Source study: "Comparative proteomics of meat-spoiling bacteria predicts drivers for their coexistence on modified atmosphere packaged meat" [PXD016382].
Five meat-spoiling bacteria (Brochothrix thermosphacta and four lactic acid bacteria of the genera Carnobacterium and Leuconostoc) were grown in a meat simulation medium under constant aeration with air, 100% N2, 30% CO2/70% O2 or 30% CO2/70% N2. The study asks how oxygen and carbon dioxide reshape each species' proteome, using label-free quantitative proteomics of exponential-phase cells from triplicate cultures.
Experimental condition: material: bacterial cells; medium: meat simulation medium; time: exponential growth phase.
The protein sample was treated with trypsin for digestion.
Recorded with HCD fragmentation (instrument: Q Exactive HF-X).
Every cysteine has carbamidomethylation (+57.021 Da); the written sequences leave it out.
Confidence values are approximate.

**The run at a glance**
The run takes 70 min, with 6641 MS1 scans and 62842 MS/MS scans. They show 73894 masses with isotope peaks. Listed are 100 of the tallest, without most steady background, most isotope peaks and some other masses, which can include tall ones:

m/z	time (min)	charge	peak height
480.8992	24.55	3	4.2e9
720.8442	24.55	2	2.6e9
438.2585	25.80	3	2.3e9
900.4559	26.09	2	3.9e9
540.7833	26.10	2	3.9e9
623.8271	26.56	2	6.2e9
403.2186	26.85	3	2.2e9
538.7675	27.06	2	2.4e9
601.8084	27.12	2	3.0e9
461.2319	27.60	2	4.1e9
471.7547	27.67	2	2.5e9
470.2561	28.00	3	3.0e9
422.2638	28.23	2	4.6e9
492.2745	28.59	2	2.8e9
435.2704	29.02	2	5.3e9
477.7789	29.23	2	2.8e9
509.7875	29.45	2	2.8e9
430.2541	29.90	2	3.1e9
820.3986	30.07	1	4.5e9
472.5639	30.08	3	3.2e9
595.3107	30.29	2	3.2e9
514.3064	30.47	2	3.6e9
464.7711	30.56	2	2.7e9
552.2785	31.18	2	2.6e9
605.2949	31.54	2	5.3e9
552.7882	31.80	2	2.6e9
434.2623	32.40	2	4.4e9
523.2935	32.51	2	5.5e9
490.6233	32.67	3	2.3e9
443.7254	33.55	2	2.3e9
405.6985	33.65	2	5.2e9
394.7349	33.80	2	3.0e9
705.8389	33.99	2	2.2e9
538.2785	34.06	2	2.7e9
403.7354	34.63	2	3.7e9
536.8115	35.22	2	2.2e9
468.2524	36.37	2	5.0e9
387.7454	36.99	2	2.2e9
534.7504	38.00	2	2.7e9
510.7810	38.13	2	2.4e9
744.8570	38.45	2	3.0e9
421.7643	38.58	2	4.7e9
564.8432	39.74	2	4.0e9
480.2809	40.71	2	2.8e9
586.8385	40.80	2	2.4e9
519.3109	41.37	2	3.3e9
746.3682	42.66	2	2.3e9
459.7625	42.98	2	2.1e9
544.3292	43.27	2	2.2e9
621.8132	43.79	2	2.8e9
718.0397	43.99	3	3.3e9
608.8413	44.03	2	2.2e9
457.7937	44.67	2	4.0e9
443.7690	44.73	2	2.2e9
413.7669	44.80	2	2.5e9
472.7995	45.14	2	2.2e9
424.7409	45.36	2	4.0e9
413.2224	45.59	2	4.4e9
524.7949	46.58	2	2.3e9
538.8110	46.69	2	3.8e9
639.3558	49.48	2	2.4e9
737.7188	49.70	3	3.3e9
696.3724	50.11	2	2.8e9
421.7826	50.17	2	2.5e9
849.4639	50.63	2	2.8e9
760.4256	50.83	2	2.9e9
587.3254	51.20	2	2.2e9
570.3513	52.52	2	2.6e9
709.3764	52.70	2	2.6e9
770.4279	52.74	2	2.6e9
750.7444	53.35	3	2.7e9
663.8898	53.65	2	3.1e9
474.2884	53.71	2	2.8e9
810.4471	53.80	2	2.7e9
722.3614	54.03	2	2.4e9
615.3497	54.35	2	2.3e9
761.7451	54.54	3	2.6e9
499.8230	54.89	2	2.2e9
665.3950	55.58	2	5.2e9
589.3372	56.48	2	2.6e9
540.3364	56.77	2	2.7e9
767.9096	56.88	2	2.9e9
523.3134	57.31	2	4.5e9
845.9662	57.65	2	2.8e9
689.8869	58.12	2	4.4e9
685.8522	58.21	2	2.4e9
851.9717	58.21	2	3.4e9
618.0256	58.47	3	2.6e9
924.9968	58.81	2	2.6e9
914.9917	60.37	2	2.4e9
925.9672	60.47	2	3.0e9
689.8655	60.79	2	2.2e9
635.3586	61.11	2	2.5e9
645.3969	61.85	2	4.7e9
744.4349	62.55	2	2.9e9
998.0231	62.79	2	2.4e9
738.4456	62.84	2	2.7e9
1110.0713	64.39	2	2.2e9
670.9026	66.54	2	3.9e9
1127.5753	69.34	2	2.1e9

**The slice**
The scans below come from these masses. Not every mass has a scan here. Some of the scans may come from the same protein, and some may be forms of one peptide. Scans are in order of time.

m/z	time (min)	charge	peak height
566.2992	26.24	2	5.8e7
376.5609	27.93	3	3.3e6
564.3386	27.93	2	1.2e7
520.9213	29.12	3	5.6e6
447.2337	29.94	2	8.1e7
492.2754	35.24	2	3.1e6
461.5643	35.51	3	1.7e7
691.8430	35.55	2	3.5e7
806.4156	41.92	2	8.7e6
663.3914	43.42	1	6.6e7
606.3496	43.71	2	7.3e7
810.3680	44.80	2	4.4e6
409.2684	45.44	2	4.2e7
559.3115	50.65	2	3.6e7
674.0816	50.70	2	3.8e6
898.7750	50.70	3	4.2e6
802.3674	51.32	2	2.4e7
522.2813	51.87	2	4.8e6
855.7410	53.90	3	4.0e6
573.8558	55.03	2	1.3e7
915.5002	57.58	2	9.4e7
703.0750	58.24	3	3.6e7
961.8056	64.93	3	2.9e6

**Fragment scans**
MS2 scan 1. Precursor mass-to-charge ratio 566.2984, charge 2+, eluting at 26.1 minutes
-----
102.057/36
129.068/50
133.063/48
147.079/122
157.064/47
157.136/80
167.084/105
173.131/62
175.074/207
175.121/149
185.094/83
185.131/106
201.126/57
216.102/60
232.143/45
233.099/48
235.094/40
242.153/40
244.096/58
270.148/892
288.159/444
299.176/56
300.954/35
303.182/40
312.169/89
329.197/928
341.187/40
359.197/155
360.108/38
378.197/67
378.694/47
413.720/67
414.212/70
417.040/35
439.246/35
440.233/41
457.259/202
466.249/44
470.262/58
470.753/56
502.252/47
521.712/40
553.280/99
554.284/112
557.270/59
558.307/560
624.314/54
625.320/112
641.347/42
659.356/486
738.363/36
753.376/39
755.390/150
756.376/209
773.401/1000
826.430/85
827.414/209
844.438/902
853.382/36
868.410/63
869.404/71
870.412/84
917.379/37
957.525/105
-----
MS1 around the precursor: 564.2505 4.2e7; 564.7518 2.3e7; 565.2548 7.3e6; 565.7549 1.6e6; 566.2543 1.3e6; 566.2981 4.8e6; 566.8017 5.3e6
Ranked matches:
- SSLANTTQPGR (99%)
Assigned peaks: y1 at 175.121, y2 at 232.143, y3 at 329.197, y4 at 457.259, y5 at 558.307, y6 at 659.356, y7 at 773.401, y8 at 844.438, y9 at 957.525, b2 at 175.074, b3 at 288.159, b4 at 359.197, y3-17 at 312.169, y4-18 at 439.246, y4-17 at 440.233, y6-18 at 641.347, y7-18 at 755.390, y7-17 at 756.376, y7-18^2 at 378.197, y7-17^2 at 378.694, y8-18 at 826.430, y8-17 at 827.414, y8-18^2 at 413.720, y8-17^2 at 414.212, y9-18^2 at 470.262, y9-17^2 at 470.753, b2-18 at 157.064, b3-18 at 270.148, b4-18 at 341.187, b6-17 at 557.270, a2 at 147.079, int(LA-28) at 157.136, int(SL-28) at 173.131, int(LA) at 185.131, int(SL) at 201.126, int(NT) at 216.102, int(LAN) at 299.176

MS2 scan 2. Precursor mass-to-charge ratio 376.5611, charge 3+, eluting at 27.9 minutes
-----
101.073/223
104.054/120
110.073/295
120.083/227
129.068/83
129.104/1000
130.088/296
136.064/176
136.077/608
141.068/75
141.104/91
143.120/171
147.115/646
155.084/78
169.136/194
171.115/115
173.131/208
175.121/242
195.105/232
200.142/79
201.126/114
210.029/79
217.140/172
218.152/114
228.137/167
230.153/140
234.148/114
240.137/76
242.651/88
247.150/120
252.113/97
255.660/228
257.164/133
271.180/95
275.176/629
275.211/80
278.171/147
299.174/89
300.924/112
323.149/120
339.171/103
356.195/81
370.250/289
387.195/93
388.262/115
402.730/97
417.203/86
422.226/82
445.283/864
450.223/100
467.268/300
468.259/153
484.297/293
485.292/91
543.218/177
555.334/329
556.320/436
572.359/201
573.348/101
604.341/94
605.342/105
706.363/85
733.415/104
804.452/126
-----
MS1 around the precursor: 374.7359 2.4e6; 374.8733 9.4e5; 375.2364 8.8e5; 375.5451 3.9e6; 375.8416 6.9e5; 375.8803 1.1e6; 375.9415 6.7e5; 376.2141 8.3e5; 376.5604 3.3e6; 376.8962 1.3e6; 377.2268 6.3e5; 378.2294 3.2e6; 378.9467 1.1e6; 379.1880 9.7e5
Ranked matches:
- KAGLNAQGIGAK (99%)
Assigned peaks: y1 at 147.115, y2 at 218.152, y3 at 275.176, y4 at 388.262, y5 at 445.283, y6 at 573.348, b2 at 200.142, b3 at 257.164, b4 at 370.250, b5 at 484.297, b5^2 at 242.651, b6 at 555.334, b6^2 at 278.171, y1-18 at 129.104, y1-17 at 130.088, y2-17 at 201.126, y6-17 at 556.320, b3-17 at 240.137, b3-18^2 at 120.083, b5-17 at 467.268, int(GIG) at 228.137, int(LNA) at 299.174, int(AGLN) at 356.195, Imm-Q at 101.073

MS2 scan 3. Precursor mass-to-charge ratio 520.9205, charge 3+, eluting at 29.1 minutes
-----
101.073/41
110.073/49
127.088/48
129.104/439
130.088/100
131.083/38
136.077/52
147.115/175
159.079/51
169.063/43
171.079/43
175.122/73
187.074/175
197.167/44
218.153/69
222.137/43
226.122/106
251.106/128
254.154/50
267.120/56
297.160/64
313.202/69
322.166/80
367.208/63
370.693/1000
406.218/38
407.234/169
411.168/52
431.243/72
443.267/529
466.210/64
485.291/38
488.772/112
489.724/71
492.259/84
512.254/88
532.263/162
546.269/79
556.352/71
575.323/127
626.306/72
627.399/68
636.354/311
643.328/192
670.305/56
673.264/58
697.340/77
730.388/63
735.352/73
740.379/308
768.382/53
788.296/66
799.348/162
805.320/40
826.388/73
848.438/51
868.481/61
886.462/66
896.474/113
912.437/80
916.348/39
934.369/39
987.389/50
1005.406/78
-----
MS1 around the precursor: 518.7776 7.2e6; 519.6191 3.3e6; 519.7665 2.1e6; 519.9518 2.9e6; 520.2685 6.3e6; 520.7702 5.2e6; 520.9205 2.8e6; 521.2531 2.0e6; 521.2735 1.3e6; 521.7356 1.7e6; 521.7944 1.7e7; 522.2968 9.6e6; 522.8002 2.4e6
Ranked matches:
- EPHPDDDQAIPQAK (90%)
Assigned peaks: y1 at 147.115, y2 at 218.153, y4 at 443.267, y4^2 at 222.137, y5 at 556.352, b8 at 934.369, b9 at 1005.406, y1-18 at 129.104, y1-17 at 130.088, b6-18 at 673.264, b7-18 at 788.296, b8-18 at 916.348, b9-18 at 987.389, Imm-Q at 101.073, Imm-H at 110.073
Another precursor seems to contribute: GVRPPEPYK/2 at m/z 521.80, with b3 at 313.202, y3 at 407.234, b6 at 636.354, y6 at 730.388, b8 at 896.474

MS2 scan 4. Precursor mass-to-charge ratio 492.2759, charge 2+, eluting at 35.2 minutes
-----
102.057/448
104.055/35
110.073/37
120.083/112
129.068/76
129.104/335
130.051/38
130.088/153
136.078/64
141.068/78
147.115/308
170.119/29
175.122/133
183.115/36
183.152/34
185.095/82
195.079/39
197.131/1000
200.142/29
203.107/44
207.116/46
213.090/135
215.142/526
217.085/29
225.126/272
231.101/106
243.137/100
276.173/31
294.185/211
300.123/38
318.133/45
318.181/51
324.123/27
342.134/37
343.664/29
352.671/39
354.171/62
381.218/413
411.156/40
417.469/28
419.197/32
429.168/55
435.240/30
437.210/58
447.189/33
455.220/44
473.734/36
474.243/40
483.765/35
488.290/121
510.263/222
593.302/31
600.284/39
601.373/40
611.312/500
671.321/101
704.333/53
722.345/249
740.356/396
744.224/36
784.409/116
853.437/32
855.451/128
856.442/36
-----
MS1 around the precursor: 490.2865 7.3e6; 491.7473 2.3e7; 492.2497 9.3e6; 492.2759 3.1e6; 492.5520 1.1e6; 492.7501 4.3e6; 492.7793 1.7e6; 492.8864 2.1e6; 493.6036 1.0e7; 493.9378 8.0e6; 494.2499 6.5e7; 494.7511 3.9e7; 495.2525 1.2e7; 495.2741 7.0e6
Ranked matches:
- KALAFYDR (90%)
Assigned peaks: y1 at 175.122, y4 at 600.284, y5 at 671.321, y6 at 784.409, y7 at 855.451, b2 at 200.142, b2-17 at 183.115, parent-17^2 at 483.765, Imm-F at 120.083, Imm-Y at 136.078
Another precursor seems to contribute: ELETESFK/2 at m/z 491.75, with y1 at 147.115, b2 at 243.137, y2 at 294.185, y3 at 381.218, y4 at 510.263, y5 at 611.312, y6 at 740.356, y7 at 853.437

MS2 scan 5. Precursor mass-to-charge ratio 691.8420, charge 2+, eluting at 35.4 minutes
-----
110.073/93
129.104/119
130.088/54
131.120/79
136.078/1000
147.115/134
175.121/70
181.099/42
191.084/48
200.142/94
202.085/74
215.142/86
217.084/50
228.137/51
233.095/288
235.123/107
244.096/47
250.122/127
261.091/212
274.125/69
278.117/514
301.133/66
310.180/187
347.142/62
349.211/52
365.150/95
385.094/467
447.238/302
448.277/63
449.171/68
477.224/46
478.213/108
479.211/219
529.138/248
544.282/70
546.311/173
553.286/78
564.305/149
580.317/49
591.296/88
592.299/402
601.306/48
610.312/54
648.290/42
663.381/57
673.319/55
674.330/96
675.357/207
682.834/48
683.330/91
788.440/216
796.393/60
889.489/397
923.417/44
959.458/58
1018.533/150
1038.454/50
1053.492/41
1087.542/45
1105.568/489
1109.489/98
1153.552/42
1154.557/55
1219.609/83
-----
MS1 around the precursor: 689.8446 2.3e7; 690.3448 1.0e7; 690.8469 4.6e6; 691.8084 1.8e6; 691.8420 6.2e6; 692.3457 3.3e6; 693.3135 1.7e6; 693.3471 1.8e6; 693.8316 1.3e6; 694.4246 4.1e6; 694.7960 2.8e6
Ranked matches:
- YNSETLEVHYK (99%)
Assigned peaks: y1 at 147.115, y2 at 310.180, y3 at 447.238, y4 at 546.311, y5 at 675.357, y6 at 788.440, y7 at 889.489, y8 at 1018.533, y9 at 1105.568, y9^2 at 553.286, y10 at 1219.609, y10^2 at 610.312, b2 at 278.117, b3 at 365.150, y1-18 at 129.104, y1-17 at 130.088, y9-18^2 at 544.282, y10-18^2 at 601.306, b2-17 at 261.091, b3-18 at 347.142, a2 at 250.122, parent-18^2 at 682.834, parent-17^2 at 683.330, int(NS) at 202.085, int(TL) at 215.142, int(SE) at 217.084, int(HY) at 301.133, Imm-H at 110.073, Imm-Y at 136.078

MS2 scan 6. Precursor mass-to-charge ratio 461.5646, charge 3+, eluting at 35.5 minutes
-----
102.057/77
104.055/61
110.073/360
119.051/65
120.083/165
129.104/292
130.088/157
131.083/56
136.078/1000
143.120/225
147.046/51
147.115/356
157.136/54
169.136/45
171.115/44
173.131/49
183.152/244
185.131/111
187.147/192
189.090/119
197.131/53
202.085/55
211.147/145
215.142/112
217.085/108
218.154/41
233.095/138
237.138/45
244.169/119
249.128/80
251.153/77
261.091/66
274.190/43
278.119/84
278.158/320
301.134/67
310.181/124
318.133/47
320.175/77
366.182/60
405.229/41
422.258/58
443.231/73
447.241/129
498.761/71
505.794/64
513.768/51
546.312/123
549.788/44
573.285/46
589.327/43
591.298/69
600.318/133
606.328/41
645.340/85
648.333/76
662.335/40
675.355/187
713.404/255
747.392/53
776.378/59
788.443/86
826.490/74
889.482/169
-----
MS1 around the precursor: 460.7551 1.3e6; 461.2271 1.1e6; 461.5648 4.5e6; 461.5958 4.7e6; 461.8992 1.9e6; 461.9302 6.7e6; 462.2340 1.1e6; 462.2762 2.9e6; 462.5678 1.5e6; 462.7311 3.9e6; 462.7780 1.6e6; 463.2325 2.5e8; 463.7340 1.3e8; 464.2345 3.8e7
The same neutral mass as scan 5, in a different charge state and at about the same time. Recurring here: scan 5's b2, y1, y2, y3, y4, y5, y6 and y7.
Ranked matches:
- YNSETLEVHYK (99%)
Assigned peaks: y1 at 147.115, y2 at 310.181, y3 at 447.241, y4 at 546.312, y5 at 675.355, y6 at 788.443, y7 at 889.482, b2 at 278.119, y1-18 at 129.104, y1-17 at 130.088, b2-17 at 261.091, int(SET) at 318.133, int(EVH) at 366.182, Imm-E at 102.057, Imm-H at 110.073, Imm-Y at 136.078

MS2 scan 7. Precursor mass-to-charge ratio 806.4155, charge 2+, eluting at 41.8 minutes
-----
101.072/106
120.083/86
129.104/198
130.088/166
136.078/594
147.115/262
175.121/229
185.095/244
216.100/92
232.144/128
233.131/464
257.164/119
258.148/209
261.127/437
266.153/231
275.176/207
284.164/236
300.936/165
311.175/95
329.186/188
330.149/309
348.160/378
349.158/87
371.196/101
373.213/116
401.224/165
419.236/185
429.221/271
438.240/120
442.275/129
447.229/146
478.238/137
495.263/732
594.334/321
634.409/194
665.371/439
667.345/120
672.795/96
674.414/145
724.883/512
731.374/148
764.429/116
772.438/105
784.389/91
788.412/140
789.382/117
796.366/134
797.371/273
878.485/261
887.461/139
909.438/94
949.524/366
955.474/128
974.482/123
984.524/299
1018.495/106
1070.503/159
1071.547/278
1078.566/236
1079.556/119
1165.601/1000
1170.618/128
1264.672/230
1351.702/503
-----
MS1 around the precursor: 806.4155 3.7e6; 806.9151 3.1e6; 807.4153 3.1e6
Ranked matches:
- YPSVSEANVAVGYQK (99%)
Assigned peaks: y1 at 147.115, y2 at 275.176, y3 at 438.240, y4 at 495.263, y5 at 594.334, y6 at 665.371, y8 at 878.485, y9 at 949.524, y10 at 1078.566, y11 at 1165.601, y12 at 1264.672, y13 at 1351.702, y14^2 at 724.883, b2 at 261.127, b3 at 348.160, b4 at 447.229, b10 at 1018.495, y1-18 at 129.104, y1-17 at 130.088, y2-18 at 257.164, y2-17 at 258.148, y4-17 at 478.238, y13-18^2 at 667.345, b3-18 at 330.149, b4-18 at 429.221, a2 at 233.131, a4 at 419.236, int(PS) at 185.095, int(PSV-18) at 266.153, int(PSV) at 284.164, int(GYQ) at 349.158, int(PSVS) at 371.196, Imm-Q at 101.072, Imm-Y at 136.078

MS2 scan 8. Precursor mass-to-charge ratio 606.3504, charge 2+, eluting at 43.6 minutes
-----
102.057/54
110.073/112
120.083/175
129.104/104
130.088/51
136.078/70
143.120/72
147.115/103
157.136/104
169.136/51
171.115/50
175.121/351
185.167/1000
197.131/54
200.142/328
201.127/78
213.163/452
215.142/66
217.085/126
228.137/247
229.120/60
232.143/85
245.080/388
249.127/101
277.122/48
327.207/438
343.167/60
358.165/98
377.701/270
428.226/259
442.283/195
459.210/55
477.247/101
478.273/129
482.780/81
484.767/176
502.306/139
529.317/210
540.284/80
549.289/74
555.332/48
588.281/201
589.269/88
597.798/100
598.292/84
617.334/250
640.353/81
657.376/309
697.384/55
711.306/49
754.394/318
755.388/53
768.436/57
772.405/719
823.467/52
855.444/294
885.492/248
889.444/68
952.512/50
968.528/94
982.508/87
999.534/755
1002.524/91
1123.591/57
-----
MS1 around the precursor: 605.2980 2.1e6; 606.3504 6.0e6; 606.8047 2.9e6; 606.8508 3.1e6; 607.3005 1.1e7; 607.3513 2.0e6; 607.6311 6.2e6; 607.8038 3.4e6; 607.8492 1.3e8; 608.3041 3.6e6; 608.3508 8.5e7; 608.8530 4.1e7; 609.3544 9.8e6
Ranked matches:
- VINIDQSPIGR (99%)
Assigned peaks: y1 at 175.121, y2 at 232.143, y4 at 442.283, y5 at 529.317, y6 at 657.376, y7 at 772.405, y8 at 885.492, y9 at 999.534, b2 at 213.163, b3 at 327.207, y6-17 at 640.353, y7-18 at 754.394, y7-18^2 at 377.701, y9-17 at 982.508, a2 at 185.167, int(IG-28) at 143.120, int(IG) at 171.115, int(IN-28) at 200.142, int(ID-28) at 201.127, int(IN) at 228.137, int(ID) at 229.120, int(NID) at 343.167

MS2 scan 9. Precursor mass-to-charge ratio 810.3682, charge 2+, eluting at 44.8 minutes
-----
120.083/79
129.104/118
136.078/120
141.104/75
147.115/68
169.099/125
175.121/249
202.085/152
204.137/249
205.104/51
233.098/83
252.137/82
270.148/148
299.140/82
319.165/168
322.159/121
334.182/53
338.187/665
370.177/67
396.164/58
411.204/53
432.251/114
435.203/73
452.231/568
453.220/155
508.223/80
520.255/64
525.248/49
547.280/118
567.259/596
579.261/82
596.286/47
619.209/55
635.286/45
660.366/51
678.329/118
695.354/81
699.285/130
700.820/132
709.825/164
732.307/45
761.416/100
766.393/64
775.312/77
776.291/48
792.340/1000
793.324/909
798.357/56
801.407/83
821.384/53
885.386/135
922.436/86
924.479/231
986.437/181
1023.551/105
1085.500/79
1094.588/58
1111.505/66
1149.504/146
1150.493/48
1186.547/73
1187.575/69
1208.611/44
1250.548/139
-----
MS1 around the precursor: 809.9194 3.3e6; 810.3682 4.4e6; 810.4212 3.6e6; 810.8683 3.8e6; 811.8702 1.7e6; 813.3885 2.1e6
Ranked matches:
- SNPATYTSVFDDM[Oxidation]R (99%)
Assigned peaks: y1 at 175.121, y2 at 322.159, y5 at 699.285, y6 at 798.357, y7 at 885.386, y8 at 986.437, y9 at 1149.504, y10 at 1250.548, y12^2 at 709.825, b2 at 202.085, b3 at 299.140, b4 at 370.177, y5-64 at 635.286, y7-64 at 821.384, y8-64 at 922.436, y9-64 at 1085.500, y10-64 at 1186.547, y12-18^2 at 700.820, b5-18 at 453.220, int(PAT-18) at 252.137, int(PAT) at 270.148, int(SVF) at 334.182, Imm-F at 120.083, Imm-Y at 136.078

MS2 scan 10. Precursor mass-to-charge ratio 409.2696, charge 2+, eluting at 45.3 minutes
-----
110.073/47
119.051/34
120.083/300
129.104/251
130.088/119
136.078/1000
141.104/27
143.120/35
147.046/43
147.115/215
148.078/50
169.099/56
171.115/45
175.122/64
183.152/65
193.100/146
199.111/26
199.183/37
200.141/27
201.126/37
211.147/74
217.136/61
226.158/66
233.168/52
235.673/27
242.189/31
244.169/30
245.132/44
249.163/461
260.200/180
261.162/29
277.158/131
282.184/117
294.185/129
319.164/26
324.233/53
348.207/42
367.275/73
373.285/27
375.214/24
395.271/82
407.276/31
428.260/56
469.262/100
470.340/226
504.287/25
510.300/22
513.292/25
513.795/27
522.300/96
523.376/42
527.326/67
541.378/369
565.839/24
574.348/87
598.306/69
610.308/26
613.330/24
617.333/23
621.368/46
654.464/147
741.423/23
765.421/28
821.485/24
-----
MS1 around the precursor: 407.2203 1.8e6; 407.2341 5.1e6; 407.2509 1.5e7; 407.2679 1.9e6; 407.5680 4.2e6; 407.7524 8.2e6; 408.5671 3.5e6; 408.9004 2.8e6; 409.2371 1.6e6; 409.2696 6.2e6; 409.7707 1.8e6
Ranked matches:
- YLAPILK (99%)
Assigned peaks: y1 at 147.115, y2 at 260.200, y3 at 373.285, y4 at 470.340, y4^2 at 235.673, y5 at 541.378, y6 at 654.464, b2 at 277.158, y1-18 at 129.104, y1-17 at 130.088, y2-18 at 242.189, a2 at 249.163, int(AP-28) at 141.104, int(AP) at 169.099, int(PI-28) at 183.152, int(PI) at 211.147, int(LAP) at 282.184, int(PIL) at 324.233, int(LAPI) at 395.271, Imm-Y at 136.078

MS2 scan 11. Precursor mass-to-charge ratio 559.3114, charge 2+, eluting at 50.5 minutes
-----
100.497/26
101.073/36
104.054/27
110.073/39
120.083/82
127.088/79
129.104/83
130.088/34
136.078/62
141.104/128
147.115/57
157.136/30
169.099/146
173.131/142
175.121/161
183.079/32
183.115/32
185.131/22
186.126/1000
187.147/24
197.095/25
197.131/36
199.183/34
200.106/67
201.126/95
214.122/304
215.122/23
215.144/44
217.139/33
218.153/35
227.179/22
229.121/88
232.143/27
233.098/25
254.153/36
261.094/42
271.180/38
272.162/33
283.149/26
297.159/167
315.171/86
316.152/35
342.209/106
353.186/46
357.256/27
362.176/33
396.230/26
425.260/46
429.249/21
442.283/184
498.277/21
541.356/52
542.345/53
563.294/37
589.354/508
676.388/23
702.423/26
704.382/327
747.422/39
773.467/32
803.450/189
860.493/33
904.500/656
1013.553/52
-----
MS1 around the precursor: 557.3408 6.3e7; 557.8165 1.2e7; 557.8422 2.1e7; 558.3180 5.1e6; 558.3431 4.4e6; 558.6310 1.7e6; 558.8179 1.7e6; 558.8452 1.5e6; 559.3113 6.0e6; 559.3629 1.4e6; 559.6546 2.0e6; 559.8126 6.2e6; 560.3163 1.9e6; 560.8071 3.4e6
Ranked matches:
- NVTVDFPLGR (99%)
Assigned peaks: y1 at 175.121, y2 at 232.143, y4 at 442.283, y5 at 589.354, y6 at 704.382, y7 at 803.450, y8 at 904.500, b2 at 214.122, b3 at 315.171, y4-17 at 425.260, b2-17 at 197.095, b3-18 at 297.159, b4-18 at 396.230, a2 at 186.126, int(VT-28) at 173.131, int(VT-18) at 183.115, int(VT) at 201.126, int(VDF) at 362.176, Imm-F at 120.083

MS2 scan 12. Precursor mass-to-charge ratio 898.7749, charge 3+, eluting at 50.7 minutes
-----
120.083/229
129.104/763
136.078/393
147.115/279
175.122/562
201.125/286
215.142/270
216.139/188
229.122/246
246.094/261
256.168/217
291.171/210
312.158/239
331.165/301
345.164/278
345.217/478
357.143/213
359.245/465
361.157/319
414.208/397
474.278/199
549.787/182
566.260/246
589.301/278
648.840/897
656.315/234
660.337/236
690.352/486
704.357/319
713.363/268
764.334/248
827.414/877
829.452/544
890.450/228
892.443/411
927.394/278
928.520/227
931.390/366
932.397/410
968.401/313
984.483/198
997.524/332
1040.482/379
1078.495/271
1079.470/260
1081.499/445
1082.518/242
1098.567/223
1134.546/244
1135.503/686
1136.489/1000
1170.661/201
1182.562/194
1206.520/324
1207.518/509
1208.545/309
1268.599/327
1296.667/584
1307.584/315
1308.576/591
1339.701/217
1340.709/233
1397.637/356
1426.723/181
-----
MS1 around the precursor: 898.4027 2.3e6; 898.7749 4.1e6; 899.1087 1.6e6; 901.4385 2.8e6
Ranked matches:
- KSN[Deamidated]GDNFYILDEPTTGLHTDDIAR at M+1 (75%)
- KSNGDN[Deamidated]FYILDEPTTGLHTDDIAR at M+1 (10%)
Assigned peaks for the first candidate: y1 at 175.122, y3 at 359.245, y4 at 474.278, y5 at 589.301, y6 at 690.352, y7 at 827.414, y7^2 at 414.208, y9 at 997.524, y10 at 1098.567, y10^2 at 549.787, y12 at 1296.667, y12^2 at 648.840, y13^2 at 713.363, b2 at 216.139, b3 at 331.165, b7 at 764.334, b8 at 927.394, b9 at 1040.482, b11 at 1268.599, b12 at 1397.637, y13-18^2 at 704.357, parent-18^3 at 892.443, int(LD-28) at 201.125, int(LD) at 229.122, Imm-F at 120.083, Imm-Y at 136.078

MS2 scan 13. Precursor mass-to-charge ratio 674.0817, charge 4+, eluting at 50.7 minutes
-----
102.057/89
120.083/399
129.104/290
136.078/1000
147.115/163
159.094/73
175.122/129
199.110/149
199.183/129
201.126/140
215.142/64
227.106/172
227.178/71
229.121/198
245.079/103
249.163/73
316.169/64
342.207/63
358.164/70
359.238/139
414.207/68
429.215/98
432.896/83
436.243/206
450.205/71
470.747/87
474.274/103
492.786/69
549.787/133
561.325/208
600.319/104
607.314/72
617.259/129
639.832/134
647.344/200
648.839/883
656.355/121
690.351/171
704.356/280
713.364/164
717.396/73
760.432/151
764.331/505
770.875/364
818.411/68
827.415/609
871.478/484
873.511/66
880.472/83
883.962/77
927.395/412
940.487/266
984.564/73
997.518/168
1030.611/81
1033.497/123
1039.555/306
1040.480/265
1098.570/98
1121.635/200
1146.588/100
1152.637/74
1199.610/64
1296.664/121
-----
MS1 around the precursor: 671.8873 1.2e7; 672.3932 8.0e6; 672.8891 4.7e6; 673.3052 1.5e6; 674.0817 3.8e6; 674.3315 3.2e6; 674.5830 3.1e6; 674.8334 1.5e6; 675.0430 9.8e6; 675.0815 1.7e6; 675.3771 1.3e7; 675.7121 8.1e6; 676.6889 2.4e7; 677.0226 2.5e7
Ranked matches:
- KSN[Deamidated]GDNFYILDEPTTGLHTDDIAR (70%)
- KSNGDN[Deamidated]FYILDEPTTGLHTDDIAR (20%)
The site of the modification is ambiguous.
Assigned peaks for the first candidate: y1 at 175.122, y3 at 359.238, y4 at 474.274, y6 at 690.351, y7 at 827.415, y7^2 at 414.207, y8 at 940.487, y8^2 at 470.747, y9 at 997.518, y10 at 1098.570, y10^2 at 549.787, y11 at 1199.610, y11^2 at 600.319, y12 at 1296.664, y12^2 at 648.839, y12^3 at 432.896, y13^2 at 713.364, y14^2 at 770.875, y16^2 at 883.962, b6 at 617.259, b7 at 764.331, b8 at 927.395, b9 at 1040.480, y12-18^2 at 639.832, y13-18^2 at 704.356, y15-18^2 at 818.411, b2-17 at 199.110, int(IL-28) at 199.183, int(LD-28) at 201.126, int(EP) at 227.106, int(IL) at 227.178, int(LD) at 229.121, int(DE) at 245.079, int(ILD) at 342.207, int(LDE) at 358.164, Imm-E at 102.057, Imm-F at 120.083, Imm-Y at 136.078

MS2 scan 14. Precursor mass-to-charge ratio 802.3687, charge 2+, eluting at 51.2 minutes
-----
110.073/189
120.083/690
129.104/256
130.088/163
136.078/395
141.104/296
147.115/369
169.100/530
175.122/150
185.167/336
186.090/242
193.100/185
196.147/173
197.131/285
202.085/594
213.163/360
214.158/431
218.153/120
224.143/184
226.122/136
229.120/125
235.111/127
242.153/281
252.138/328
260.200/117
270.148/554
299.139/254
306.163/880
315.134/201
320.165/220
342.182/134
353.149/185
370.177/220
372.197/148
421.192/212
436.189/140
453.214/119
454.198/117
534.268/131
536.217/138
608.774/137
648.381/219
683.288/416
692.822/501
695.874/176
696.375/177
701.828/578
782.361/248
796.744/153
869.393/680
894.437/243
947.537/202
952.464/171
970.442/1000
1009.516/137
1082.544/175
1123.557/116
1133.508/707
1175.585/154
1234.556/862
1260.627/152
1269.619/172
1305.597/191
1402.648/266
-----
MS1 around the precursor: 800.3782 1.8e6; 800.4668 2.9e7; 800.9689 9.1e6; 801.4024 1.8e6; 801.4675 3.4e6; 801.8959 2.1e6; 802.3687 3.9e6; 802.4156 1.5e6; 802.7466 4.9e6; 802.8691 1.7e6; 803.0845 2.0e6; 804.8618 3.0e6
Compared with scan 9, the neutral mass is about 16.00 Da lighter. The peaks in common include scan 9's b2, b3, b4 and y1. Moved by the same mass: that scan's y2 to 306.163, y5 to 683.288, y6 to 782.361, y7 to 869.393, y8 to 970.442.
Ranked matches:
- SNPATYTSVFDDMR (99%)
Assigned peaks: y1 at 175.122, y2 at 306.163, y3 at 421.192, y4 at 536.217, y5 at 683.288, y6 at 782.361, y7 at 869.393, y8 at 970.442, y9 at 1133.508, y10 at 1234.556, y11 at 1305.597, y12 at 1402.648, y12^2 at 701.828, b2 at 202.085, b3 at 299.139, b4 at 370.177, y10-18^2 at 608.774, y12-18^2 at 692.822, b4-17 at 353.149, b5-18 at 453.214, b5-17 at 454.198, a4 at 342.182, int(PA-28) at 141.104, int(PA) at 169.100, int(PAT-18) at 252.138, int(PAT) at 270.148, Imm-F at 120.083, Imm-Y at 136.078

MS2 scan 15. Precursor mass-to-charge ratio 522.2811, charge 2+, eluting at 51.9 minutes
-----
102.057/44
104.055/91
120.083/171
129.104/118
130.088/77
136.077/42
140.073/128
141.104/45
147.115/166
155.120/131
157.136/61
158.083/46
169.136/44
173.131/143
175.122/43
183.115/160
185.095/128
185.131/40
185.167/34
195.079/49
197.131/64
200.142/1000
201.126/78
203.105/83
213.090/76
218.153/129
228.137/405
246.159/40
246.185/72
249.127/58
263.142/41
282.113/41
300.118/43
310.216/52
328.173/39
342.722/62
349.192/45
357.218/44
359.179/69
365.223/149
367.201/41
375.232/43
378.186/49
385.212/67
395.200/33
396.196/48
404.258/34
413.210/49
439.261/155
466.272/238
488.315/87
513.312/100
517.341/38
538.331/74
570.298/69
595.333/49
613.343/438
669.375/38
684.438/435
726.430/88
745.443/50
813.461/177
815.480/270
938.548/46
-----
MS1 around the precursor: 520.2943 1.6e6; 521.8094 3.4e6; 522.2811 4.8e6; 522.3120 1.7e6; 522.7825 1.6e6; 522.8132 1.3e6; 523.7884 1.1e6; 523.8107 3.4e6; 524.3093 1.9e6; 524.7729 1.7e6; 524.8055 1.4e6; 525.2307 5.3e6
Ranked matches:
- ETSLFTFAK (99%)
Assigned peaks: y1 at 147.115, y2 at 218.153, y3 at 365.223, y4 at 466.272, y5 at 613.343, y6 at 726.430, y7 at 813.461, y1-18 at 129.104, y1-17 at 130.088, y2-18 at 200.142, y2-17 at 201.126, y5-18 at 595.333, b2-18 at 213.090, b4-18 at 413.210, a1 at 102.057, a2 at 203.105, int(FTF-18) at 378.186, int(FTF) at 396.196, Imm-F at 120.083

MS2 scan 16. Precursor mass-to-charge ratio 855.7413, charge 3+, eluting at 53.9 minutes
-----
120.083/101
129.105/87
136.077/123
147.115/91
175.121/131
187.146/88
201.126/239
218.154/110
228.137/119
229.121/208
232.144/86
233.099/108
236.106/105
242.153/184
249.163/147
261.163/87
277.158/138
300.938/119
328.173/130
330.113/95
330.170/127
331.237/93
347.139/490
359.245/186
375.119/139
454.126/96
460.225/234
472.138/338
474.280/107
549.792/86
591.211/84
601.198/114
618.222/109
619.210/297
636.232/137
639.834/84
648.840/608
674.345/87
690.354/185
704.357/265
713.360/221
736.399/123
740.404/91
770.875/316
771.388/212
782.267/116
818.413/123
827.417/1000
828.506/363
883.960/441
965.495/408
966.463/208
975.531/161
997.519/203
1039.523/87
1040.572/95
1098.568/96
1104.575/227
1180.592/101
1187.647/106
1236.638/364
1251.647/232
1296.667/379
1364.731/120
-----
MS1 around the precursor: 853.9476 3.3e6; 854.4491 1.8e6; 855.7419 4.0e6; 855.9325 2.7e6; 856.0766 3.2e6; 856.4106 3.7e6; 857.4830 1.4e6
Ranked matches:
- SN[Deamidated]GDNFYILDEPTTGLHTDDIAR (95%)
Assigned peaks: y1 at 175.121, y3 at 359.245, y6 at 690.354, y7 at 827.417, y9 at 997.519, y10 at 1098.568, y10^2 at 549.792, y12 at 1296.667, y12^2 at 648.840, y13^2 at 713.360, y14^2 at 770.875, y16^2 at 883.960, y17^2 at 965.495, b4 at 375.119, b6 at 636.232, y12-18^2 at 639.834, y13-18^2 at 704.357, y15-18^2 at 818.413, b5-17 at 472.138, b6-18 at 618.222, b6-17 at 619.210, b7-17 at 782.267, int(LD-28) at 201.126, int(LD) at 229.121, int(YI-28) at 249.163, int(YI) at 277.158, Imm-F at 120.083, Imm-Y at 136.077

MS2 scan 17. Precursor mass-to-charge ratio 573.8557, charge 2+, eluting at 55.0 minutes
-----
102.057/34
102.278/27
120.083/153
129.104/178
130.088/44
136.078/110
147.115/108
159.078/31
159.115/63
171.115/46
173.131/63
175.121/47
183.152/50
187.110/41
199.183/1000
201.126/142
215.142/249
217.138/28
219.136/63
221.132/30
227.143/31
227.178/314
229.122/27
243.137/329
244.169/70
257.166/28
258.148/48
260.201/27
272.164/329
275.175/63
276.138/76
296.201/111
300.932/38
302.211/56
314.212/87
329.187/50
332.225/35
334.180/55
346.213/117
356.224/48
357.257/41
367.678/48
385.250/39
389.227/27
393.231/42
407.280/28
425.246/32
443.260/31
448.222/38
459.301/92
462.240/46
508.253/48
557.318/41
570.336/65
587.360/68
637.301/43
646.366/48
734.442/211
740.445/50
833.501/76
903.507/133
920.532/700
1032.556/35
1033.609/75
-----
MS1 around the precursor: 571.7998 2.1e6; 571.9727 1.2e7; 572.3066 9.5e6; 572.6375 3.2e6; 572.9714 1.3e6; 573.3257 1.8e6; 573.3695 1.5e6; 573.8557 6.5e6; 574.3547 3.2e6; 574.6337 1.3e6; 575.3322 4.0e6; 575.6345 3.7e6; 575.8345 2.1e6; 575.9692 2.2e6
Ranked matches:
- IISVFQLAQK (99%)
Assigned peaks: y1 at 147.115, y2 at 275.175, y3 at 346.213, y4 at 459.301, y5 at 587.360, y7 at 833.501, y8 at 920.532, y9 at 1033.609, b2 at 227.178, b3 at 314.212, y1-18 at 129.104, y1-17 at 130.088, y2-18 at 257.166, y2-17 at 258.148, y3-17 at 329.187, y5-17 at 570.336, y8-17 at 903.507, b3-18 at 296.201, a2 at 199.183, int(SV-28) at 159.115, int(IS-28) at 173.131, int(SV) at 187.110, int(IS) at 201.126, int(FQ) at 276.138, int(SVF) at 334.180, int(SVFQ) at 462.240, Imm-F at 120.083

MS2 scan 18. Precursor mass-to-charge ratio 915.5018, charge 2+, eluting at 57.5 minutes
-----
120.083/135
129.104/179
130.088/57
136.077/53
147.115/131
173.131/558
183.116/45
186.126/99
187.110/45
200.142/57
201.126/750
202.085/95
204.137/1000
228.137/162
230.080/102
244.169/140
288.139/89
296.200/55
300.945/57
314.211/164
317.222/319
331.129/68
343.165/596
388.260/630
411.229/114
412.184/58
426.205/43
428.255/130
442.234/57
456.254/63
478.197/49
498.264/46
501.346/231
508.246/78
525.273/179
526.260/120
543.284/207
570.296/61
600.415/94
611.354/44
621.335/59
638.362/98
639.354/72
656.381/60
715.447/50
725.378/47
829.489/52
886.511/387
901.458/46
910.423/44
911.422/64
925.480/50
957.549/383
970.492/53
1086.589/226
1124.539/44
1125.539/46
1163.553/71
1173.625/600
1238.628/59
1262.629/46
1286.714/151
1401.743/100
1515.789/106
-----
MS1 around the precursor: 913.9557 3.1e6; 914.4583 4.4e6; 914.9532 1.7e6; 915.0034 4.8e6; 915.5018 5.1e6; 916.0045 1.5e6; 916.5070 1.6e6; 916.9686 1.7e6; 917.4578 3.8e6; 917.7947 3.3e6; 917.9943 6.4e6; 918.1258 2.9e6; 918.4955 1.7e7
Ranked matches: no peptide assigned

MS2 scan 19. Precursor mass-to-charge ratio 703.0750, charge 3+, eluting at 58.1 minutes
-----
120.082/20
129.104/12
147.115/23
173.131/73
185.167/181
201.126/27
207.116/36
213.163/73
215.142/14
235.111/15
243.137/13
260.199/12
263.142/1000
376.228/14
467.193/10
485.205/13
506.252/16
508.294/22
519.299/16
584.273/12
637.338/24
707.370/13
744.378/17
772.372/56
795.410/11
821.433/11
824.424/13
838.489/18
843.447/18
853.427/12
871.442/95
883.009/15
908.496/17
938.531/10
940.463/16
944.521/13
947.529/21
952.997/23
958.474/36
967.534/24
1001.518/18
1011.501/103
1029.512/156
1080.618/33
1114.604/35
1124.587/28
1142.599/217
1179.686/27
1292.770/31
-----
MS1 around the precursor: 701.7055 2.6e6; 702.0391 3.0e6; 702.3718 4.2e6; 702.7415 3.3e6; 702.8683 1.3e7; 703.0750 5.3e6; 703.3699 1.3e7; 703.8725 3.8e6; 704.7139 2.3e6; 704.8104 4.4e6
Ranked matches:
- LVETGNTVLVIEHNLDVIK at M+1 (99%)
Assigned peaks: y1 at 147.115, y2 at 260.199, y7 at 838.489, y8 at 967.534, y9 at 1080.618, y10 at 1179.686, y11 at 1292.770, y16^2 at 883.009, y17^2 at 947.529, b2 at 213.163, y1-18 at 129.104, y17-18^2 at 938.531, a2 at 185.167

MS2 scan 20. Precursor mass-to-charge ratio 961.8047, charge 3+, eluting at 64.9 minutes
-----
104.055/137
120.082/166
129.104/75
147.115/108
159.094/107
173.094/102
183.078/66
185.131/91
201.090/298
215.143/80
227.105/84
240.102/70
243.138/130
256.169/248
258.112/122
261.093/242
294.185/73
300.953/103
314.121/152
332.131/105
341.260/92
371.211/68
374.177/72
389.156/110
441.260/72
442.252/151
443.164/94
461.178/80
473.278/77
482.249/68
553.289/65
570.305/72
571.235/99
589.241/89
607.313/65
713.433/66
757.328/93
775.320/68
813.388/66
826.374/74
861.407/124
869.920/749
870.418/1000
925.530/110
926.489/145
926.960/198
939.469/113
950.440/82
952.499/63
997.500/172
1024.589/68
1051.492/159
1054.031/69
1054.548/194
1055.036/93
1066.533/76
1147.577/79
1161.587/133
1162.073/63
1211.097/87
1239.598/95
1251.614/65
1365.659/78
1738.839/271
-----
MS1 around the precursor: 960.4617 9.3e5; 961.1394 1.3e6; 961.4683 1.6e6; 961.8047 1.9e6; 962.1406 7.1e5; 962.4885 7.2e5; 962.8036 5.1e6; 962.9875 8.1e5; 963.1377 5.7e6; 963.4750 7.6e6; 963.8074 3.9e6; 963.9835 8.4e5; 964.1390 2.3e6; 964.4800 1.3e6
Ranked matches:
- EAMEQWLAAIPEFNTVTHNEEFFK at M+2 (99%)
Assigned peaks: y1 at 147.115, y2 at 294.185, y3 at 441.260, y4 at 570.305, y6 at 813.388, y7 at 950.440, y8 at 1051.492, y10 at 1251.614, y11 at 1365.659, y14 at 1738.839, y14^2 at 869.920, y17^2 at 997.500, y18^2 at 1054.031, b2 at 201.090, b3 at 332.131, b4 at 461.178, b5 at 589.241, b6 at 775.320, y1-18 at 129.104, y14-17^2 at 861.407, b2-18 at 183.078, b3-18 at 314.121, b4-18 at 443.164, a2 at 173.094, int(LA) at 185.131, int(PE) at 227.105, int(EQ-18) at 240.102, int(LAA) at 256.169, int(EQ) at 258.112, int(ME) at 261.093, int(WLA) at 371.211, int(PEF) at 374.177, int(MEQ) at 389.156, int(WLAA) at 442.252, Imm-M at 104.055, Imm-F at 120.082, Imm-W at 159.094, y14^2+i at 870.418

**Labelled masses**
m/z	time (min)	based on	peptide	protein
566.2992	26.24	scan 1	SSLANTTQPGR	Lipoprotein (A0AAW9JVV0)
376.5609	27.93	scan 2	KAGLNAQGIGAK	YdcF family protein (A0AAW9JWC0)
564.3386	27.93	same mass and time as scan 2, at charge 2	KAGLNAQGIGAK	YdcF family protein (A0AAW9JWC0)
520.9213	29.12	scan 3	EPHPDDDQAIPQAK	YihY/virulence factor BrkB family protein (A0AAW9JNS0)
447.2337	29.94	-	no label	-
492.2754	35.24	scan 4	KALAFYDR	YdcF family protein (A0AAW9JWC0)
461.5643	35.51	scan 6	YNSETLEVHYK	uvrA
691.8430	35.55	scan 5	YNSETLEVHYK	uvrA
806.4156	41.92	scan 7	YPSVSEANVAVGYQK	Lipoprotein (A0AAW9JVV0)
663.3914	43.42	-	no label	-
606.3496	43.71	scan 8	VINIDQSPIGR	uvrA
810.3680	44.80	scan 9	SNPATYTSVFDDM[Oxidation]R	uvrA
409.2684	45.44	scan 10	YLAPILK	uvrA
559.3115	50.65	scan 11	NVTVDFPLGR	uvrA
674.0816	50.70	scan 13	KSN[Deamidated]GDNFYILDEPTTGLHTDDIAR (site uncertain)	uvrA
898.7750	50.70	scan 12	KSN[Deamidated]GDNFYILDEPTTGLHTDDIAR at M+1 (uncertain)	uvrA
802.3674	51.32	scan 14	SNPATYTSVFDDMR	uvrA
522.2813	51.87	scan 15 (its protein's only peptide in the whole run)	ETSLFTFAK	ABC transporter ATP-binding protein (A0AAW9K027) (rests on one peptide)
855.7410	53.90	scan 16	SN[Deamidated]GDNFYILDEPTTGLHTDDIAR	uvrA
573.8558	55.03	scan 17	IISVFQLAQK	YihY/virulence factor BrkB family protein (A0AAW9JNS0)
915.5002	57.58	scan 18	no label	-
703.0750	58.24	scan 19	LVETGNTVLVIEHNLDVIK at M+1	uvrA
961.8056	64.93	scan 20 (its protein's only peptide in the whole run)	EAMEQWLAAIPEFNTVTHNEEFFK at M+2	ABC transporter ATP-binding protein (A0AAW9K027) (rests on one peptide)

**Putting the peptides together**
- Scans 1 and 7: 2 peptides of Lipoprotein (RAK27_13680, A0AAW9JVV0). These scans cover residues 148-162 and 206-216 of its 287 residues.
- Scans 2 and 4: 2 peptides of YdcF family protein (RAK27_09555, A0AAW9JWC0). These scans cover residues 189-196 and 287-298 of its 347 residues.
- Scans 3 and 17: 2 peptides of YihY/virulence factor BrkB family protein (RAK27_00485, A0AAW9JNS0). These scans cover residues 14-23 and 285-298 of its 319 residues.
- Scans 5, 6, 8, 9, 10, 11, 12, 13, 14, 16 and 19: 8 peptides of UvrABC system protein A (uvrA, A0AAW9JU16). These scans cover residues 624-633, 683-693, 697-710, 769-779, 845-868, 876-894 and 933-939 of its 949 residues.
- Scans 15 and 20: 2 peptides of ABC transporter ATP-binding protein (RAK27_03775, A0AAW9K027). These scans cover residues 280-303 and 537-545 of its 569 residues.